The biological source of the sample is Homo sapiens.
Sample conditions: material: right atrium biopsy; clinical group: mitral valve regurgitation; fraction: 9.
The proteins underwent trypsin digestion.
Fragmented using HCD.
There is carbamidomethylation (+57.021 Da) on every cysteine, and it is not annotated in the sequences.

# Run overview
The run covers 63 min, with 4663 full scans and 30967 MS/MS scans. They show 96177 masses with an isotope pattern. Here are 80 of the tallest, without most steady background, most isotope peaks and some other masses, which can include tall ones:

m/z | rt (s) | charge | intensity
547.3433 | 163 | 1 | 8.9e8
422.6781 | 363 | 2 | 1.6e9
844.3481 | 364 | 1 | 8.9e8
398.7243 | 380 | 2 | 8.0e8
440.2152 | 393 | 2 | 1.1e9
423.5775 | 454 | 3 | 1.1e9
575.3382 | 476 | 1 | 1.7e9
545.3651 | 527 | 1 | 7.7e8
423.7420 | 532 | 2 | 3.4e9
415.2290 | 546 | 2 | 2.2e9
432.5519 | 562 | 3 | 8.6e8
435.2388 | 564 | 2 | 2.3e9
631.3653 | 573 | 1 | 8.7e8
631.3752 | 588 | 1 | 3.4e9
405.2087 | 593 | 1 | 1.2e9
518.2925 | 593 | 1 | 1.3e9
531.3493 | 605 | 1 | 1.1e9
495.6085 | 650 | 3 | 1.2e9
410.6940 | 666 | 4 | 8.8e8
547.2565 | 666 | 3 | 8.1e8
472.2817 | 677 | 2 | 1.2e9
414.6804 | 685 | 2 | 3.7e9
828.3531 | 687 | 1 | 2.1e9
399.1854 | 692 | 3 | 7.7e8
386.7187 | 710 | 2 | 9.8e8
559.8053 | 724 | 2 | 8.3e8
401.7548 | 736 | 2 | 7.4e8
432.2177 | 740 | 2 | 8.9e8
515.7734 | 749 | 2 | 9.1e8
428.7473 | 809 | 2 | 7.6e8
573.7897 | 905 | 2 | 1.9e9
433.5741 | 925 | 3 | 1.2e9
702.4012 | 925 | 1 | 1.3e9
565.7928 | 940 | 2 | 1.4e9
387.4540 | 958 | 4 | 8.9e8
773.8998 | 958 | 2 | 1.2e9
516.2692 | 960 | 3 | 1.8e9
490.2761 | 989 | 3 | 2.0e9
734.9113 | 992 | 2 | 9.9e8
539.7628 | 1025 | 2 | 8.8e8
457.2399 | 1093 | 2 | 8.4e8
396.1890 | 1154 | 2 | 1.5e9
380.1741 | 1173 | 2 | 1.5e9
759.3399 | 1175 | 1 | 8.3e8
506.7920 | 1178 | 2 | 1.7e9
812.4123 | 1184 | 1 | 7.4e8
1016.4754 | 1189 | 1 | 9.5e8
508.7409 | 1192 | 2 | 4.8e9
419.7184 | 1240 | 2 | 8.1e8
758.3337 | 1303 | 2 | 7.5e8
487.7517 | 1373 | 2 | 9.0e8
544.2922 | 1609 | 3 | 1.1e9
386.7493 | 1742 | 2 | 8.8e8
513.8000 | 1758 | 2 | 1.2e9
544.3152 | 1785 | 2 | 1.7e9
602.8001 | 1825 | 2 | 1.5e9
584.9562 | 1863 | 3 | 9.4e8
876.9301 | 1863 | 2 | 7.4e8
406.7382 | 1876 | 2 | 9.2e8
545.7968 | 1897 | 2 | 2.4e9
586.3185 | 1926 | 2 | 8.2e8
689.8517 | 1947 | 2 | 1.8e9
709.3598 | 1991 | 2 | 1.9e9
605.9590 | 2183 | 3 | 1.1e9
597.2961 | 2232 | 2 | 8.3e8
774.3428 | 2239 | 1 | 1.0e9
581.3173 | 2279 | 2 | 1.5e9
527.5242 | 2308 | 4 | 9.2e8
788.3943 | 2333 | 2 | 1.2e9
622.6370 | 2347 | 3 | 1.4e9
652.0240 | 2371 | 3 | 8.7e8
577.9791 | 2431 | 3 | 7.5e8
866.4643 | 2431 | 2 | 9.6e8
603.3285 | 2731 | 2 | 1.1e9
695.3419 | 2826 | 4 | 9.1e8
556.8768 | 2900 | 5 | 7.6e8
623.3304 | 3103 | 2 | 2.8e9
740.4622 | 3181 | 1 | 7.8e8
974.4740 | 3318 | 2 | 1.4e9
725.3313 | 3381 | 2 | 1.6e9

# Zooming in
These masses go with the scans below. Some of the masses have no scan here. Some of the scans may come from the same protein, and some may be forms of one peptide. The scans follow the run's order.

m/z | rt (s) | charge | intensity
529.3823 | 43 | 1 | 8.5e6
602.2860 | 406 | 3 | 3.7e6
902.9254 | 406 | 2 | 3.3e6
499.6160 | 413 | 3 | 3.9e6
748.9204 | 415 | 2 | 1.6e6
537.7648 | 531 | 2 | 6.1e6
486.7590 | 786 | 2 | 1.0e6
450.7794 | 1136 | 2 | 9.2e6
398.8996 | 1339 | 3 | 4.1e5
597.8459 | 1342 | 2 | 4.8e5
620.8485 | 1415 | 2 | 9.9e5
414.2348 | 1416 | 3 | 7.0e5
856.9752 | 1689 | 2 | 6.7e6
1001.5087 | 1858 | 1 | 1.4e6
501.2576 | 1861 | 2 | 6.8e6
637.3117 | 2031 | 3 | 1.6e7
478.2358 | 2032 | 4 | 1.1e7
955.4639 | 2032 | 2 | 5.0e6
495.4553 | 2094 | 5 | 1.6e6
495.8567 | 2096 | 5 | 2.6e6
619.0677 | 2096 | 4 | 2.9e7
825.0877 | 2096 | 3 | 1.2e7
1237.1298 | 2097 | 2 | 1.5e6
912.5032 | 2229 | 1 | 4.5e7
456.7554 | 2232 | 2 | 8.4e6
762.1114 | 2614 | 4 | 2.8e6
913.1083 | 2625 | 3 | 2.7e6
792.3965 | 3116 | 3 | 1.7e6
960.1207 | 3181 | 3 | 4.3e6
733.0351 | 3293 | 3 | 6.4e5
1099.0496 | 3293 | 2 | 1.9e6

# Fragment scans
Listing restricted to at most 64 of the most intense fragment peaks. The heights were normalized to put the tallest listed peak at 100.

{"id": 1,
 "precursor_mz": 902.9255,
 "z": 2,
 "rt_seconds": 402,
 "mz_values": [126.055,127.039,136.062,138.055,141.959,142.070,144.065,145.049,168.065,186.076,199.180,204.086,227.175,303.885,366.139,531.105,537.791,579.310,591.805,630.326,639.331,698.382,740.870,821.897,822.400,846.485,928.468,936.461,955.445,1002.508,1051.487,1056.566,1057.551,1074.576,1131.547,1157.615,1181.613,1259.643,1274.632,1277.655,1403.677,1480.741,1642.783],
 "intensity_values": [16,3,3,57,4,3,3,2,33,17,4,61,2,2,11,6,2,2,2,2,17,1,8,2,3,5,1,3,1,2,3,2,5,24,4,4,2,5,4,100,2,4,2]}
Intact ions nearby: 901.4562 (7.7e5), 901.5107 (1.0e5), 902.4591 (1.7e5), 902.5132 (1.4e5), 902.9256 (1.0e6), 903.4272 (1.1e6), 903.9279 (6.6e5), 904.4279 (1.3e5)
Fragment ions:
  227.175 b2
  698.382 b6
  928.468 b8
  199.180 a2
  138.055 ox HexNAc fragment
  144.065 ox HexNAc fragment
  168.065 ox HexNAc-2H2O
  186.076 ox HexNAc-H2O
  204.086 ox HexNAc
  366.139 ox HexHexNAc
  537.791 Y0²⁺
  639.331 Y1²⁺
  740.870 Y2²⁺
  821.897 Y3²⁺
  1074.576 Y0
  1277.655 Y1
  1480.741 Y2
  1642.783 Y3
  822.400 Y3²⁺ 13C
Proposed peptides:
#1 LIDNN[Glycan:HexNAc2Hex2]KTEK (prob. 90%)
From: Prosaposin (PSAP, P07602)

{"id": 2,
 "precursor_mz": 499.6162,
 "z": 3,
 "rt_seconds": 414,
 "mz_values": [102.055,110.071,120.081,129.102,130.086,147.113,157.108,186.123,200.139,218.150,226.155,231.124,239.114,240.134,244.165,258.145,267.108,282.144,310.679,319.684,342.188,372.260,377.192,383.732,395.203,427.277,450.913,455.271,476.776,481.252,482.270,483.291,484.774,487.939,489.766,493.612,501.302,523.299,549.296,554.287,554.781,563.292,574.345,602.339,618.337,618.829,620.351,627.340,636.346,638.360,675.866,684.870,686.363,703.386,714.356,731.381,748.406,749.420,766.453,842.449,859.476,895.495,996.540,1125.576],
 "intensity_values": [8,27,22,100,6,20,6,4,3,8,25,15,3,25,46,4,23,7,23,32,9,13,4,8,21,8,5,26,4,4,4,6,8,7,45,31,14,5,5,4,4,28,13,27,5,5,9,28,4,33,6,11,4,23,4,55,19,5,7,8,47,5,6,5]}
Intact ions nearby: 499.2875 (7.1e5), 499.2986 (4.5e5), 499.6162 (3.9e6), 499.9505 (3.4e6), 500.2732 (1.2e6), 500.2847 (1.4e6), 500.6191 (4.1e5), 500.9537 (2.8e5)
Fragment ions:
  147.113 y1
  244.165 y2
  372.260 y3
  501.302 y4
  638.360 y5
  319.684 y5²⁺
  766.453 y6
  383.732 y6²⁺
  895.495 y7
  342.188 b3
  455.271 b4
  602.339 b5
  731.381 b6
  859.476 b7
  996.540 b8
  1125.576 b9
  563.292 b9²⁺
  627.340 b10²⁺
  675.866 b11²⁺
  129.102 y1-H2O
  130.086 y1-NH3
  226.155 y2-H2O
  483.291 y4-H2O
  620.351 y5-H2O
  310.679 y5-H2O²⁺
  714.356 b6-NH3
  842.449 b7-NH3
  489.766 b8-H2O²⁺
  554.287 b9-H2O²⁺
  554.781 b9-NH3²⁺
  618.337 b10-H2O²⁺
  618.829 b10-NH3²⁺
  427.277 a4
  574.345 a5
  703.386 a6
  493.612 precursor-H2O³⁺
  239.114 int(HE-CO)
  240.134 int(EK-H2O)
  258.145 int(EK)
  267.108 int(HE)
  377.192 int(EKH-H2O)
  395.203 int(EKH)
  523.299 int(KHEK)
  102.055 imm. E
  110.071 imm. H
  120.081 imm. F
Proposed peptides:
#1 RQGLFEKHEKPK (prob. 99%)
From: Echinoderm microtubule-associated protein-like 2 (EML2, O95834)

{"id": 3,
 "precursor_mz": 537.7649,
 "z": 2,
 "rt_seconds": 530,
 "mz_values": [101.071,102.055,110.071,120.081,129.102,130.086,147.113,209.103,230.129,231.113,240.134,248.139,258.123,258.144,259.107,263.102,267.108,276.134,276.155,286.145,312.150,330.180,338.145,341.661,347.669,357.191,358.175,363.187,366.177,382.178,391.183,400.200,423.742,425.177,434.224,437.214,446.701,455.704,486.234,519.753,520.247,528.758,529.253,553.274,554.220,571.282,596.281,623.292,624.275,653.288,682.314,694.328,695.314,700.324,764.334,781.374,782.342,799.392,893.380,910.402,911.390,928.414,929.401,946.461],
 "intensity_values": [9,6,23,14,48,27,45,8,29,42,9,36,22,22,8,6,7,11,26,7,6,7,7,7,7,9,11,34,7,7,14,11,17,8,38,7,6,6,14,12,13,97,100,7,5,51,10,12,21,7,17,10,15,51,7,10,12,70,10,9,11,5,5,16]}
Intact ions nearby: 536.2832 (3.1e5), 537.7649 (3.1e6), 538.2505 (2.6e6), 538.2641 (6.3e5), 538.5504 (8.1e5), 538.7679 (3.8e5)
Fragment ions:
  147.113 y1
  276.155 y2
  363.187 y3
  434.224 y4
  571.282 y5
  286.145 y5²⁺
  700.324 y6
  799.392 y7
  400.200 y7²⁺
  946.461 y8
  276.134 b2
  928.414 b8
  129.102 y1-H2O
  130.086 y1-NH3
  258.144 y2-H2O
  209.103 y4-NH3²⁺
  553.274 y5-H2O
  682.314 y6-H2O
  341.661 y6-H2O²⁺
  258.123 b2-H2O
  259.107 b2-NH3
  357.191 b3-H2O
  358.175 b3-NH3
  486.234 b4-H2O
  623.292 b5-H2O
  624.275 b5-NH3
  312.150 b5-H2O²⁺
  694.328 b6-H2O
  695.314 b6-NH3
  347.669 b6-H2O²⁺
  782.342 b7-NH3
  391.183 b7-H2O²⁺
  910.402 b8-H2O
  911.390 b8-NH3
  455.704 b8-H2O²⁺
  101.071 a1
  248.139 a2
  528.758 precursor-H2O²⁺
  529.253 precursor-NH3²⁺
  267.108 int(EH)
  338.145 int(EHA)
  366.177 int(VEH)
  425.177 int(EHAS)
  437.214 int(VEHA)
  102.055 imm. E
  110.071 imm. H
  120.081 imm. F
Proposed peptides:
#1 QFVEHASEK (prob. 99%)
From: Mitofusin-2 (MFN2, O95140)

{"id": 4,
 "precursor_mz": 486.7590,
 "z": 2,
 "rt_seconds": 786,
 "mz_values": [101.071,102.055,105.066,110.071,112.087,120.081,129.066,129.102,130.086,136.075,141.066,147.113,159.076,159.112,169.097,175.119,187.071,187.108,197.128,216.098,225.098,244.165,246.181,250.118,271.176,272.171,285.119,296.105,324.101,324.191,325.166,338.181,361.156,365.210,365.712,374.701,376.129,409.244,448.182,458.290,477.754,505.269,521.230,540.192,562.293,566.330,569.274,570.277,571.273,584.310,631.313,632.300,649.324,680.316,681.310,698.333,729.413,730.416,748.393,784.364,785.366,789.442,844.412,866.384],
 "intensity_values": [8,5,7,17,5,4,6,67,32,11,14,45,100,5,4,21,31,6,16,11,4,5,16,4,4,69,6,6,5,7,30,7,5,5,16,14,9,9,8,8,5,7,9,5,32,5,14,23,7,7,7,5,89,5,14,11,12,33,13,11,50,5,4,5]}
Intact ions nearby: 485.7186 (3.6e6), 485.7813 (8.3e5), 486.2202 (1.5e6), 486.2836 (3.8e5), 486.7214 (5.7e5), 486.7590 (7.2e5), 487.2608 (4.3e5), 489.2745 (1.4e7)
Fragment ions:
  147.113 y1
  505.269 y4
  562.293 y5
  649.324 y6
  325.166 y6²⁺
  748.393 y7
  374.701 y7²⁺
  324.191 b3
  129.102 y1-H2O
  130.086 y1-NH3
  631.313 y6-H2O
  632.300 y6-NH3
  197.128 a2
  477.754 precursor-H2O²⁺
  101.071 imm. Q
  112.087 imm. R-NH3
Proposed peptides:
#1 [Gln->pyro-Glu]-QIVSGSRDK (prob. 99%)
From: Small ribosomal subunit protein RACK1 (RACK1, P63244)

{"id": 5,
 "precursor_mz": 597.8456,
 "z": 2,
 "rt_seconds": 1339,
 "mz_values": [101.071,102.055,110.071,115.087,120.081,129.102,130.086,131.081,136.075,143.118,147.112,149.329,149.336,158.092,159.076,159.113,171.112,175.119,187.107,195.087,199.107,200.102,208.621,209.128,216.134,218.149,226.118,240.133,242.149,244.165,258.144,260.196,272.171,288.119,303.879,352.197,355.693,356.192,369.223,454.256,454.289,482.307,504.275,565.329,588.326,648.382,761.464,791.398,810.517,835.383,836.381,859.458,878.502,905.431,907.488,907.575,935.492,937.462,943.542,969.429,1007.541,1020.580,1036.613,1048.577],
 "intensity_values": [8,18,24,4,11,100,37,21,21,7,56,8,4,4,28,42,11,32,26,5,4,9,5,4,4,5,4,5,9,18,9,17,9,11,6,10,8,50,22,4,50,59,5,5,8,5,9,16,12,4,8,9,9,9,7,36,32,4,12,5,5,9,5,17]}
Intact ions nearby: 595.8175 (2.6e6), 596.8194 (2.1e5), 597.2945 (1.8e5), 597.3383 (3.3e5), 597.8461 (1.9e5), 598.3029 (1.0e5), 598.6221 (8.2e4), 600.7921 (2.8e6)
Fragment ions:
  147.112 y1
  260.196 y2
  810.517 y7
  907.575 y8
  454.289 y8²⁺
  1036.613 y9
  159.076 b2
  288.119 b3
  935.492 b9
  1048.577 b10
  129.102 y1-H2O
  130.086 y1-NH3
  131.081 a2
  1020.580 a10
  648.382 int(PPRSPL)
  102.055 imm. E
Proposed peptides:
#1 SAEPPRSPLLK (prob. 98%)
From: Microtubule-associated serine/threonine-protein kinase 4 (MAST4, O15021) (or a close relative)

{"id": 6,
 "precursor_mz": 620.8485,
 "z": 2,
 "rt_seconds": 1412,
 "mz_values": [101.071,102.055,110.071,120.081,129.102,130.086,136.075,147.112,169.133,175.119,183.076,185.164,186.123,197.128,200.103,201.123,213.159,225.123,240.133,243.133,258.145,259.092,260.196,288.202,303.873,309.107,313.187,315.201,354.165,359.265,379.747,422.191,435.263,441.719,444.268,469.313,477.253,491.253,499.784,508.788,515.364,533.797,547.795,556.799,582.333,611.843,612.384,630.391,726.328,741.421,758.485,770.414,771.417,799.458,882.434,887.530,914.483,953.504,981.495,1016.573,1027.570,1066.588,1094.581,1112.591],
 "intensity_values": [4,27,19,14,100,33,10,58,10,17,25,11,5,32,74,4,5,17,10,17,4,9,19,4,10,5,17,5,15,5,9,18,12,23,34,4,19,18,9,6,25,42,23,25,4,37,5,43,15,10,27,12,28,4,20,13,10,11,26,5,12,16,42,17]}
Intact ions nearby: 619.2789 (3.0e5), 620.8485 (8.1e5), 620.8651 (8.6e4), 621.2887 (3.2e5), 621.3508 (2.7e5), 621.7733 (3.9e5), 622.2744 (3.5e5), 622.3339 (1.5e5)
Fragment ions:
  147.112 y1
  260.196 y2
  359.265 y3
  515.364 y4
  630.391 y5
  758.485 y6
  379.747 y6²⁺
  887.530 y7
  444.268 y7²⁺
  1016.573 y8
  508.788 y8²⁺
  225.123 b2
  354.165 b3
  726.328 b6
  882.434 b7
  441.719 b7²⁺
  981.495 b8
  491.253 b8²⁺
  1094.581 b9
  547.795 b9²⁺
  129.102 y1-H2O
  130.086 y1-NH3
  612.384 y5-H2O
  435.263 y7-H2O²⁺
  499.784 y8-H2O²⁺
  197.128 a2
  953.504 a8
  1066.588 a9
  611.843 precursor-H2O²⁺
  185.164 int(VL-CO)
  213.159 int(VL)
  240.133 int(EK-H2O)
  243.133 int(LE)
  258.145 int(EK)
  259.092 int(EE)
  101.071 imm. Q
  102.055 imm. E
Proposed peptides:
#1 [Gln->pyro-Glu]-QLEEKDRVLK (prob. 99%)
From: MICOS complex subunit MIC19 (CHCHD3, Q9NX63)

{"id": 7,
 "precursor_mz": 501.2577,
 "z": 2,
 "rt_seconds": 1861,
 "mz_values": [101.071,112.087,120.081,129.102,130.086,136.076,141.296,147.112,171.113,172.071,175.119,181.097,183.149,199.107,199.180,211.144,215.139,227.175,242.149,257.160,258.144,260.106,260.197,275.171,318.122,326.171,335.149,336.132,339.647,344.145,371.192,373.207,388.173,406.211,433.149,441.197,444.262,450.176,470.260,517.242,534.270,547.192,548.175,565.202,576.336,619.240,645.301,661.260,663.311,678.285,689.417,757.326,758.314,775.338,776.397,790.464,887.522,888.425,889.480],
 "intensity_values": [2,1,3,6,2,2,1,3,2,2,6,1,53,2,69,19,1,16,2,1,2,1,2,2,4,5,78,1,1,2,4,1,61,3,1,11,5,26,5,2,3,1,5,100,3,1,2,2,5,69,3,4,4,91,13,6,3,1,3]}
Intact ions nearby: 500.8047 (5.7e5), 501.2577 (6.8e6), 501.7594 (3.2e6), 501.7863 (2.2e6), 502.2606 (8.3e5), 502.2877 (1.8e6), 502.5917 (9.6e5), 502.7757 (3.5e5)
Fragment ions:
  175.119 y1
  335.149 y2
  450.176 y3
  565.202 y4
  678.285 y5
  339.647 y5²⁺
  775.338 y6
  388.173 y6²⁺
  888.425 y7
  227.175 b2
  318.122 y2-NH3
  433.149 y3-NH3
  547.192 y4-H2O
  548.175 y4-NH3
  661.260 y5-NH3
  757.326 y6-H2O
  758.314 y6-NH3
  199.180 a2
  183.149 int(LP-CO)
  211.144 int(LP)
  326.171 int(PLN[Deamidated])
  344.145 int(LN[Deamidated]D)
  441.197 int(PLN[Deamidated]D)
  112.087 imm. R-NH3
Proposed peptides:
#1 LLPLN[Deamidated]DCR (prob. 99%)
From: Cofilin-2 (CFL2, Q9Y281)

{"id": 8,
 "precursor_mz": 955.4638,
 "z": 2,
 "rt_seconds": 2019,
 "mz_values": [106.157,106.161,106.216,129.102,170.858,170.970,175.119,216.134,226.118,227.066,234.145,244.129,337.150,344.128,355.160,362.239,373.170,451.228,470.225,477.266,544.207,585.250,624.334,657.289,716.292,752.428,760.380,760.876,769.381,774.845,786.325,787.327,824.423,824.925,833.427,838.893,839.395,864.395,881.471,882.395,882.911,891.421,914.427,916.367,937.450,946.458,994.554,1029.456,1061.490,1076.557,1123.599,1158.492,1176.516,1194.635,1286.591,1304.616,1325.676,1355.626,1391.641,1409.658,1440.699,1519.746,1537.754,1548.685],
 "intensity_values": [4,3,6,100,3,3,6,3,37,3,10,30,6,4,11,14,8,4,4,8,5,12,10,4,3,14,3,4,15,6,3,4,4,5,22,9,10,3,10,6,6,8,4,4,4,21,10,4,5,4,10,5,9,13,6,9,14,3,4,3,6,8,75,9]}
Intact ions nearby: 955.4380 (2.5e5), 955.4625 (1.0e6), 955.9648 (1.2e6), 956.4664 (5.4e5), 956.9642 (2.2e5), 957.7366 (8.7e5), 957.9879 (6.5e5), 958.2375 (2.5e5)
Fragment ions:
  234.145 y2
  362.239 y3
  477.266 y4
  624.334 y5
  752.428 y6
  881.471 y7
  994.554 y8
  1123.599 y9
  1194.635 y10
  1325.676 y11
  1440.699 y12
  1537.754 y13
  769.381 y13²⁺
  833.427 y14²⁺
  373.170 b3
  470.225 b4
  585.250 b5
  716.292 b6
  787.327 b7
  916.367 b8
  1029.456 b9
  1158.492 b10
  1286.591 b11
  1548.685 b13
  774.845 b13²⁺
  838.893 b14²⁺
  129.102 y1-H2O
  216.134 y2-H2O
  1519.746 y13-H2O
  760.380 y13-H2O²⁺
  824.423 y14-H2O²⁺
  227.066 b2-H2O
  355.160 b3-H2O
  946.458 precursor-H2O²⁺
  244.129 int(DK)
  344.128 int(PDM)
  544.207 int(PDMAE)
  657.289 int(PDMAEI)
  760.876 y13-H2O²⁺ 13C
  824.925 y14-H2O²⁺ 13C
  839.395 b14²⁺ 13C
Proposed peptides:
#1 [Acetyl]-SDKPDMAEIEKFDKSK (prob. 99%)
From: Thymosin beta-4 (TMSB4X, P62328)

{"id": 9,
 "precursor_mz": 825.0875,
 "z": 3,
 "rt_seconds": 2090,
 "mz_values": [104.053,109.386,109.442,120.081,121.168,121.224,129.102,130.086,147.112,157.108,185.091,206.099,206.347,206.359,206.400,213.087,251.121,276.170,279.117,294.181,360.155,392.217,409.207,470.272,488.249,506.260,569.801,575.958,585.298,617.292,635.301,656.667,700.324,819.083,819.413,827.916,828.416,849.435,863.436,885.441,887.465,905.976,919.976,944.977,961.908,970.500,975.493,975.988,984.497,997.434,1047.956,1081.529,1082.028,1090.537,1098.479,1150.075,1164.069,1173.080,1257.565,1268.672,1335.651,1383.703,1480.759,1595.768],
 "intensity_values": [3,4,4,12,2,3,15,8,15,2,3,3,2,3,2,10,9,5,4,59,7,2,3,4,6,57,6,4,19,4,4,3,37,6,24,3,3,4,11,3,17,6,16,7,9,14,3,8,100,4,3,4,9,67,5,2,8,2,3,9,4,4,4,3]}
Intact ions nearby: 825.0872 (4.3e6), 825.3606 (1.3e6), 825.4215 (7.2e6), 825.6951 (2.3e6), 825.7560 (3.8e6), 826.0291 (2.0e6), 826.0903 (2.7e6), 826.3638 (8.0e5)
Fragment ions:
  147.112 y1
  294.181 y2
  409.207 y3
  506.260 y4
  635.301 y5
  1335.651 y12
  887.465 y16²⁺
  944.977 y17²⁺
  470.272 b4
  585.298 b5
  700.324 b6
  885.441 b8
  569.801 b10²⁺
  827.916 b15²⁺
  863.436 b16²⁺
  919.976 b17²⁺
  984.497 b18²⁺
  1090.537 b20²⁺
  1164.069 b21²⁺
  129.102 y1-H2O
  130.086 y1-NH3
  276.170 y2-H2O
  488.249 y4-H2O
  617.292 y5-H2O
  1150.075 y21-H2O²⁺
  975.493 b18-H2O²⁺
  975.988 b18-NH3²⁺
  1081.529 b20-H2O²⁺
  1082.028 b20-NH3²⁺
  819.083 precursor-H2O³⁺
  185.091 int(PD-CO)
  213.087 int(PD)
  360.155 int(PDF)
  120.081 imm. F
  828.416 b15²⁺ 13C
Proposed peptides:
#1 RIAEDDGKPRPAFSNALEPDFK (prob. 99%)
From: Dystroglycan 1 (DAG1, Q14118)

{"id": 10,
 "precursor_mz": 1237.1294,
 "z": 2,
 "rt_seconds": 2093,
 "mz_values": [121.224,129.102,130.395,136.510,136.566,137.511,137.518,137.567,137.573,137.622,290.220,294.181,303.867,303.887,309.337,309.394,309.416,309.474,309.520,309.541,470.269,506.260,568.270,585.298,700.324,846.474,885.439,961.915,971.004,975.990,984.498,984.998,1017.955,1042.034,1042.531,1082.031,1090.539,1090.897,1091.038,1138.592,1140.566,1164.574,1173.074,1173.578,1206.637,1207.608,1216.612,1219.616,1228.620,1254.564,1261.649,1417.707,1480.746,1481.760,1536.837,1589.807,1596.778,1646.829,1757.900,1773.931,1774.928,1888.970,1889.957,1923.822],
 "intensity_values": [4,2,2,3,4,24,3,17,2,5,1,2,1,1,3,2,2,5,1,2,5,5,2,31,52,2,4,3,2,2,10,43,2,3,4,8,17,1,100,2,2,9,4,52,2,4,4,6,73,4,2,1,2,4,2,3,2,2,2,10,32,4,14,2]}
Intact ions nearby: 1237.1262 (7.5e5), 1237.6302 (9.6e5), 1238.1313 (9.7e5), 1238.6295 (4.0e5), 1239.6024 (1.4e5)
The same neutral mass as scan 9, at another charge and at about the same time. Shared peaks include scan 9's b4, b5, b6, b8, b18²⁺, b20²⁺, y2 and y4.
Fragment ions:
  294.181 y2
  506.260 y4
  1773.931 y16
  470.269 b4
  585.298 b5
  700.324 b6
  885.439 b8
  1138.592 b10
  984.498 b18²⁺
  1090.539 b20²⁺
  129.102 y1-H2O
  568.270 b5-NH3
  975.990 b18-NH3²⁺
  1082.031 b20-NH3²⁺
  1228.620 precursor-NH3²⁺
Proposed peptides:
#1 RIAEDDGKPRPAFSNALEPDFK (prob. 90%)
From: Dystroglycan 1 (DAG1, Q14118)

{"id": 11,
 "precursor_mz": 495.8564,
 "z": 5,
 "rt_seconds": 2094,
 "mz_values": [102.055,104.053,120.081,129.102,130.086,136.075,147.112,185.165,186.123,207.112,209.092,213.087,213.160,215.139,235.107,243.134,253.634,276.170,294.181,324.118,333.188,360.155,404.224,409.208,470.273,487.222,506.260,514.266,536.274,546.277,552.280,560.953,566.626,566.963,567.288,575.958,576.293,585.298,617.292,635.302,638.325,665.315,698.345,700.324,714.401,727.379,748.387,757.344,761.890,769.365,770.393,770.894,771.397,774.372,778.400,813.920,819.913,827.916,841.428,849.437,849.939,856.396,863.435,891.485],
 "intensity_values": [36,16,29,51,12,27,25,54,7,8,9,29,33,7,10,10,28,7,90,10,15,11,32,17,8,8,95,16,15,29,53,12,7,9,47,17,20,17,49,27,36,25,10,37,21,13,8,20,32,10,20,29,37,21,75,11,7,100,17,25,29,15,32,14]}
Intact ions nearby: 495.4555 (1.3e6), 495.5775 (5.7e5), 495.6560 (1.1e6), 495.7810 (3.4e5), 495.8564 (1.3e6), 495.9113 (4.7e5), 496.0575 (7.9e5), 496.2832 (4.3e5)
Fragment ions:
  147.112 y1
  294.181 y2
  409.208 y3
  506.260 y4
  253.634 y4²⁺
  635.302 y5
  748.387 y6
  470.273 b4
  585.298 b5
  700.324 b6
  757.344 b7
  727.379 b13²⁺
  770.894 b14²⁺
  514.266 b14³⁺
  827.916 b15²⁺
  552.280 b15³⁺
  863.435 b16²⁺
  575.958 b16³⁺
  129.102 y1-H2O
  130.086 y1-NH3
  276.170 y2-H2O
  617.292 y5-H2O
  567.288 b5-H2O
  761.890 b14-H2O²⁺
  186.123 int(GK)
  207.112 int(FS-CO)
  213.087 int(PD)
  215.139 int(LE-CO)
  235.107 int(FS)
  243.134 int(LE)
  360.155 int(PDF)
  102.055 imm. E
  120.081 imm. F
  576.293 b16³⁺ 13C
  771.397 b14²⁺ 13C
Proposed peptides:
#1 RIAEDDGKPRPAFSNALEPDFK at M+2 (prob. 99%)
From: Dystroglycan 1 (DAG1, Q14118)

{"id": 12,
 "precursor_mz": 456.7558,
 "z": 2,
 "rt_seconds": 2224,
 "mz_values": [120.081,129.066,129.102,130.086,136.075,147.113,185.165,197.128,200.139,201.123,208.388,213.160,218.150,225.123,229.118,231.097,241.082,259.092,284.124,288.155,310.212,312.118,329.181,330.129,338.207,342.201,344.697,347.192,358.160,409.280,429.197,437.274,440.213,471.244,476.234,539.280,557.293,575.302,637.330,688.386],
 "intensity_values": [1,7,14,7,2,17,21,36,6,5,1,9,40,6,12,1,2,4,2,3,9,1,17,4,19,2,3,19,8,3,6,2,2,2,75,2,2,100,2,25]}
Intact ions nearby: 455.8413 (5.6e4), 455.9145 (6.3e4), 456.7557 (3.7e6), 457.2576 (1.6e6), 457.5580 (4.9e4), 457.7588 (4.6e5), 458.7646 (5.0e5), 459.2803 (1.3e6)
Fragment ions:
  147.113 y1
  218.150 y2
  347.192 y3
  476.234 y4
  575.302 y5
  288.155 y5²⁺
  688.386 y6
  344.697 y6²⁺
  225.123 b2
  338.207 b3
  437.274 b4
  129.102 y1-H2O
  130.086 y1-NH3
  200.139 y2-H2O
  201.123 y2-NH3
  329.181 y3-H2O
  557.293 y5-H2O
  197.128 a2
  310.212 a3
  409.280 a4
  185.165 int(IV-CO)
  213.160 int(IV)
  229.118 int(VE)
  231.097 int(EE-CO)
  241.082 int(EE-H2O)
  259.092 int(EE)
  312.118 int(EEA-H2O)
  330.129 int(EEA)
  342.201 int(IVE)
  358.160 int(VEE)
  429.197 int(VEEA)
  471.244 int(IVEE)
Proposed peptides:
#1 [Gln->pyro-Glu]-QIIVEEAK (prob. 99%)
From: Cofilin-2 (CFL2, Q9Y281)

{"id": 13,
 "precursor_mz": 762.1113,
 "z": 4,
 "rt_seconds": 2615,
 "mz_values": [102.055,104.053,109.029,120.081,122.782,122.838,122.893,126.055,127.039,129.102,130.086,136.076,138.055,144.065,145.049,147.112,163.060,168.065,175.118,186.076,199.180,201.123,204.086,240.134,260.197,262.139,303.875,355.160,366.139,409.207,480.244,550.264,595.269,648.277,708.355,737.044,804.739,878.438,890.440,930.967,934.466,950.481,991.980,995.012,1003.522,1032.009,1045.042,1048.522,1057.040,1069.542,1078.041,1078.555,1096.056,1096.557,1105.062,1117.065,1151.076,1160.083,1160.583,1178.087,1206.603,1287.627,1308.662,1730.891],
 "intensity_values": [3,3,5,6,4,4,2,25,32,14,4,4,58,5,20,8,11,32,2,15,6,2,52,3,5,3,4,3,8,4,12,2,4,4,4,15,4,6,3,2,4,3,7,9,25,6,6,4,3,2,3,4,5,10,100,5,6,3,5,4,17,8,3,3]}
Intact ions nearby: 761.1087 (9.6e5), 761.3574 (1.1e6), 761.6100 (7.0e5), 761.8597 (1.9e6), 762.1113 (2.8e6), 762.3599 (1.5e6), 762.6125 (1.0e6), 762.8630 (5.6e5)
Fragment ions:
  147.112 y1
  262.139 y2
  409.207 y3
  480.244 y4
  595.269 y5
  708.355 y6
  950.481 y8
  1308.662 y11
  890.440 y15²⁺
  129.102 y1-H2O
  130.086 y1-NH3
  199.180 a2
  138.055 ox HexNAc fragment
  144.065 ox HexNAc fragment
  168.065 ox HexNAc-2H2O
  186.076 ox HexNAc-H2O
  204.086 ox HexNAc
  366.139 ox HexHexNAc
  737.044 Y1³⁺
  804.739 Y2³⁺
  1003.522 Y0²⁺
  1105.062 Y1²⁺
  1178.087 Y1+Fuc²⁺
  1206.603 Y2²⁺
  1287.627 Y3²⁺
  102.055 imm. E
  120.081 imm. F
Proposed peptides:
#1 LIDNN[Glycan:HexNAc2Hex3Fuc1]KTEKEILDAFDK at M+1 (prob. 90%)
From: Prosaposin (PSAP, P07602)

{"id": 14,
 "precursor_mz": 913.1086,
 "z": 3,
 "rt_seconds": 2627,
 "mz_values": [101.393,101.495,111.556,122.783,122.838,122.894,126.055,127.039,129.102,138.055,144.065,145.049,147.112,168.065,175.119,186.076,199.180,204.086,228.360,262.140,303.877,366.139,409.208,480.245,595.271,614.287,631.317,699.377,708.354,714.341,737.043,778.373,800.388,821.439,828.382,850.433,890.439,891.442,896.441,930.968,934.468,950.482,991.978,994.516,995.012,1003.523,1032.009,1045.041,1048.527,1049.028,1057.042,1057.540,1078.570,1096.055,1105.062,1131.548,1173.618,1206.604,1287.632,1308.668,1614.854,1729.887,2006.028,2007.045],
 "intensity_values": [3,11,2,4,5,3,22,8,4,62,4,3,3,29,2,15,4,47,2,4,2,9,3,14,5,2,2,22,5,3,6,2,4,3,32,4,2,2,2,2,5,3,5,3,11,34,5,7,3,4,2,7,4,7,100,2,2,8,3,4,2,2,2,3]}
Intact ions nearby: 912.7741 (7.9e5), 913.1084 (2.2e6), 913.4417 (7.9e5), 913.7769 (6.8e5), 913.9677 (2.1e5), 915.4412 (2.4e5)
Fragment ions:
  147.112 y1
  262.140 y2
  409.208 y3
  480.245 y4
  595.271 y5
  708.354 y6
  821.439 y7
  950.482 y8
  1078.570 y9
  1308.668 y11
  890.439 y15²⁺
  129.102 y1-H2O
  199.180 a2
  138.055 ox HexNAc fragment
  144.065 ox HexNAc fragment
  168.065 ox HexNAc-2H2O
  186.076 ox HexNAc-H2O
  204.086 ox HexNAc
  366.139 ox HexHexNAc
  737.043 Y1³⁺
  1003.523 Y0²⁺
  1105.062 Y1²⁺
  1206.604 Y2²⁺
  1287.632 Y3²⁺
  2006.028 Y0
  2007.045 Y0 13C
Proposed peptides:
#1 LIDNN[Glycan:HexNAc2Hex2]KTEKEILDAFDK at M+1 (prob. 90%)
From: Prosaposin (PSAP, P07602)

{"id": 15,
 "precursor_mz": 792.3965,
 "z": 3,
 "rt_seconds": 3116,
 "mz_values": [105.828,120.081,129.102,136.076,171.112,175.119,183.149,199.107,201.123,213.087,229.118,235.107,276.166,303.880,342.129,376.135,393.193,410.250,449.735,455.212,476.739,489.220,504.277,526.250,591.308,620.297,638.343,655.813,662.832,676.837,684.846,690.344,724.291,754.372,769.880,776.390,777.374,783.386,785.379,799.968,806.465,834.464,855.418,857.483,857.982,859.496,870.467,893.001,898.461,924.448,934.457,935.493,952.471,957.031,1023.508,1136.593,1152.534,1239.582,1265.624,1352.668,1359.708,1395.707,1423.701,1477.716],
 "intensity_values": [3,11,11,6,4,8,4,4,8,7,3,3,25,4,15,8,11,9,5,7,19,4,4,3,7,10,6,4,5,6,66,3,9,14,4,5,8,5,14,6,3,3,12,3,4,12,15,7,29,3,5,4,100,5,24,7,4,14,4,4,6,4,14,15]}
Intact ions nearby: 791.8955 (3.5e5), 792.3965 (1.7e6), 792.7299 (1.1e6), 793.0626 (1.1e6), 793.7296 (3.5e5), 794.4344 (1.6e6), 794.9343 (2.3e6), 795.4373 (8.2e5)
Fragment ions:
  175.119 y1
  276.166 y2
  504.277 y4
  591.308 y5
  754.372 y6
  855.418 y7
  952.471 y8
  476.739 y8²⁺
  1023.508 y9
  1136.593 y10
  1265.624 y11
  1477.716 y13
  410.250 b4
  638.343 b6
  785.379 b7
  393.193 b7²⁺
  898.461 b8
  449.735 b8²⁺
  1239.582 b11
  620.297 b11²⁺
  1352.668 b12
  676.837 b12²⁺
  1423.701 b13
  934.457 y8-H2O
  834.464 b8-CH4SO
  1359.708 b13-CH4SO
  870.467 a8
  1395.707 a13
  171.112 int(PT-CO)
  199.107 int(PT)
  201.123 int(SL)
  213.087 int(PD)
  229.118 int(LD)
  342.129 int(PDE)
  376.135 int(PMM[Oxidation])
  455.212 int(IPDE)
  489.220 int(PMM[Oxidation]I)
  526.250 int(PDELA)
  136.076 imm. Y
Proposed peptides:
#1 GRPVPMM[Oxidation]IPDELAPTYSLDTR (prob. 95%)
From: Echinoderm microtubule-associated protein-like 2 (EML2, O95834)

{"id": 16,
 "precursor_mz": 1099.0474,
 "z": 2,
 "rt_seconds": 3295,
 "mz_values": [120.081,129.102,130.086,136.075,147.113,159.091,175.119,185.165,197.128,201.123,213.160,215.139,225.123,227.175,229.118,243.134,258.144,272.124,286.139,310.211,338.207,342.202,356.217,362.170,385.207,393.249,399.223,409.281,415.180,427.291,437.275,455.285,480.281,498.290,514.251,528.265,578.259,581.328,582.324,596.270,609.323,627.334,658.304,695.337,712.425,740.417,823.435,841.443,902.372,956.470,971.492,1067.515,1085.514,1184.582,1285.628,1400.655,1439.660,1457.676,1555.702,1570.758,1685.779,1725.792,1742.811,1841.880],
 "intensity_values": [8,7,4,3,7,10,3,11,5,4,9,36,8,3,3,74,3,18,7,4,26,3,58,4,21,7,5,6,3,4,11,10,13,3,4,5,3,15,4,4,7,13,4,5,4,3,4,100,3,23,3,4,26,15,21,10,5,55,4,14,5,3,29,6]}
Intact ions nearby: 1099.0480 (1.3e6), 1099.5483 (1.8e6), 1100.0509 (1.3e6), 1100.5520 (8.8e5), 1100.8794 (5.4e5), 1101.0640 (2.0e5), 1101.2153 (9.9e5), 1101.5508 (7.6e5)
Fragment ions:
  147.113 y1
  393.249 y3
  480.281 y4
  581.328 y5
  841.443 y7
  956.470 y8
  1085.514 y9
  1184.582 y10
  1285.628 y11
  1400.655 y12
  1457.676 y13
  1570.758 y14
  1685.779 y15
  1742.811 y16
  1841.880 y17
  243.134 b2
  356.217 b3
  455.285 b4
  627.334 b6
  740.417 b7
  129.102 y1-H2O
  130.086 y1-NH3
  823.435 y7-H2O
  1439.660 y13-H2O
  1725.792 y16-NH3
  225.123 b2-H2O
  338.207 b3-H2O
  437.275 b4-H2O
  609.323 b6-H2O
  215.139 a2
  427.291 a4
  712.425 a7
  185.165 int(LV-CO)
  201.123 int(TV)
  213.160 int(LV)
  227.175 int(IL)
  229.118 int(DI)
  272.124 int(VGD)
  286.139 int(GDI)
  362.170 int(PYT)
  385.207 int(LVGD)
  596.270 int(PYTSF)
  695.337 int(PYTSFV)
  120.081 imm. F
  136.075 imm. Y
Proposed peptides:
#1 Q[Deamidated]ILVGDIGDTVEDPYTSFVK (prob. 99%)
From: Cofilin-2 (CFL2, Q9Y281)

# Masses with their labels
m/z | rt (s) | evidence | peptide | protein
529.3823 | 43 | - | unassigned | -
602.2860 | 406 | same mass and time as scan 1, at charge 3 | LIDNN[Glycan:HexNAc2Hex2]KTEK | PSAP
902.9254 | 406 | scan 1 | LIDNN[Glycan:HexNAc2Hex2]KTEK | PSAP
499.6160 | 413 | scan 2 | RQGLFEKHEKPK | EML2
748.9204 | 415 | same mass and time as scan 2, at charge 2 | RQGLFEKHEKPK | EML2
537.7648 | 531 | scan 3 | QFVEHASEK | MFN2
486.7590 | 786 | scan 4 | [Gln->pyro-Glu]-QIVSGSRDK | RACK1
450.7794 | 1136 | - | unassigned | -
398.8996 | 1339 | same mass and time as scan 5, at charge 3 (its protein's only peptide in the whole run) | SAEPPRSPLLK | MAST4 (or a close relative) (rests on one peptide)
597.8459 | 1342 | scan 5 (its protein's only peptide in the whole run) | SAEPPRSPLLK | MAST4 (or a close relative) (rests on one peptide)
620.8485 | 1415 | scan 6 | [Gln->pyro-Glu]-QLEEKDRVLK | CHCHD3
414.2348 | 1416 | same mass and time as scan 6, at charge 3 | [Gln->pyro-Glu]-QLEEKDRVLK | CHCHD3
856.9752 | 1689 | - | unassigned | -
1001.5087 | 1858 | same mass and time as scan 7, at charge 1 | LLPLN[Deamidated]DCR | CFL2
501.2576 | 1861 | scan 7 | LLPLN[Deamidated]DCR | CFL2
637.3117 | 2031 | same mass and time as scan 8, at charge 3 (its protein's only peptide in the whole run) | [Acetyl]-SDKPDMAEIEKFDKSK | TMSB4X (rests on one peptide)
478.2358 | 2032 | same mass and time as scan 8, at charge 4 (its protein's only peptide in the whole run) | [Acetyl]-SDKPDMAEIEKFDKSK | TMSB4X (rests on one peptide)
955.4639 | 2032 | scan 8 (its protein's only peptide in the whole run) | [Acetyl]-SDKPDMAEIEKFDKSK | TMSB4X (rests on one peptide)
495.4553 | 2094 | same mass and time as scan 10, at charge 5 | RIAEDDGKPRPAFSNALEPDFK | DAG1
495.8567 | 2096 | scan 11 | RIAEDDGKPRPAFSNALEPDFK at M+2 | DAG1
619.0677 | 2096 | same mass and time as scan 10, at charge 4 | RIAEDDGKPRPAFSNALEPDFK | DAG1
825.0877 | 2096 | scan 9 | RIAEDDGKPRPAFSNALEPDFK | DAG1
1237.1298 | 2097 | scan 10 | RIAEDDGKPRPAFSNALEPDFK | DAG1
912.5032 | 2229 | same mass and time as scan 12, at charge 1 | [Gln->pyro-Glu]-QIIVEEAK | CFL2
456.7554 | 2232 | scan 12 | [Gln->pyro-Glu]-QIIVEEAK | CFL2
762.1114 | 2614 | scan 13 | LIDNN[Glycan:HexNAc2Hex3Fuc1]KTEKEILDAFDK at M+1 | PSAP
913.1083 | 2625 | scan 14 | LIDNN[Glycan:HexNAc2Hex2]KTEKEILDAFDK at M+1 | PSAP
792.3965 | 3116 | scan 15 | GRPVPMM[Oxidation]IPDELAPTYSLDTR | EML2
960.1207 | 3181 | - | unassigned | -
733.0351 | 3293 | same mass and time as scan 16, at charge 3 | Q[Deamidated]ILVGDIGDTVEDPYTSFVK | CFL2
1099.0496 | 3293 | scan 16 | Q[Deamidated]ILVGDIGDTVEDPYTSFVK | CFL2

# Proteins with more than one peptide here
- Scans 1, 13 and 14: 2 peptides of Prosaposin (PSAP, P07602). These scans cover residues 328-344 of its 524 residues.
- Scans 2 and 15: 2 peptides of Echinoderm microtubule-associated protein-like 2 (EML2, O95834). These scans cover residues 27-47 and 242-253 of its 649 residues.
- Scans 7, 12 and 16: 3 peptides of Cofilin-2 (CFL2, Q9Y281). These scans cover residues 46-81 of its 166 residues.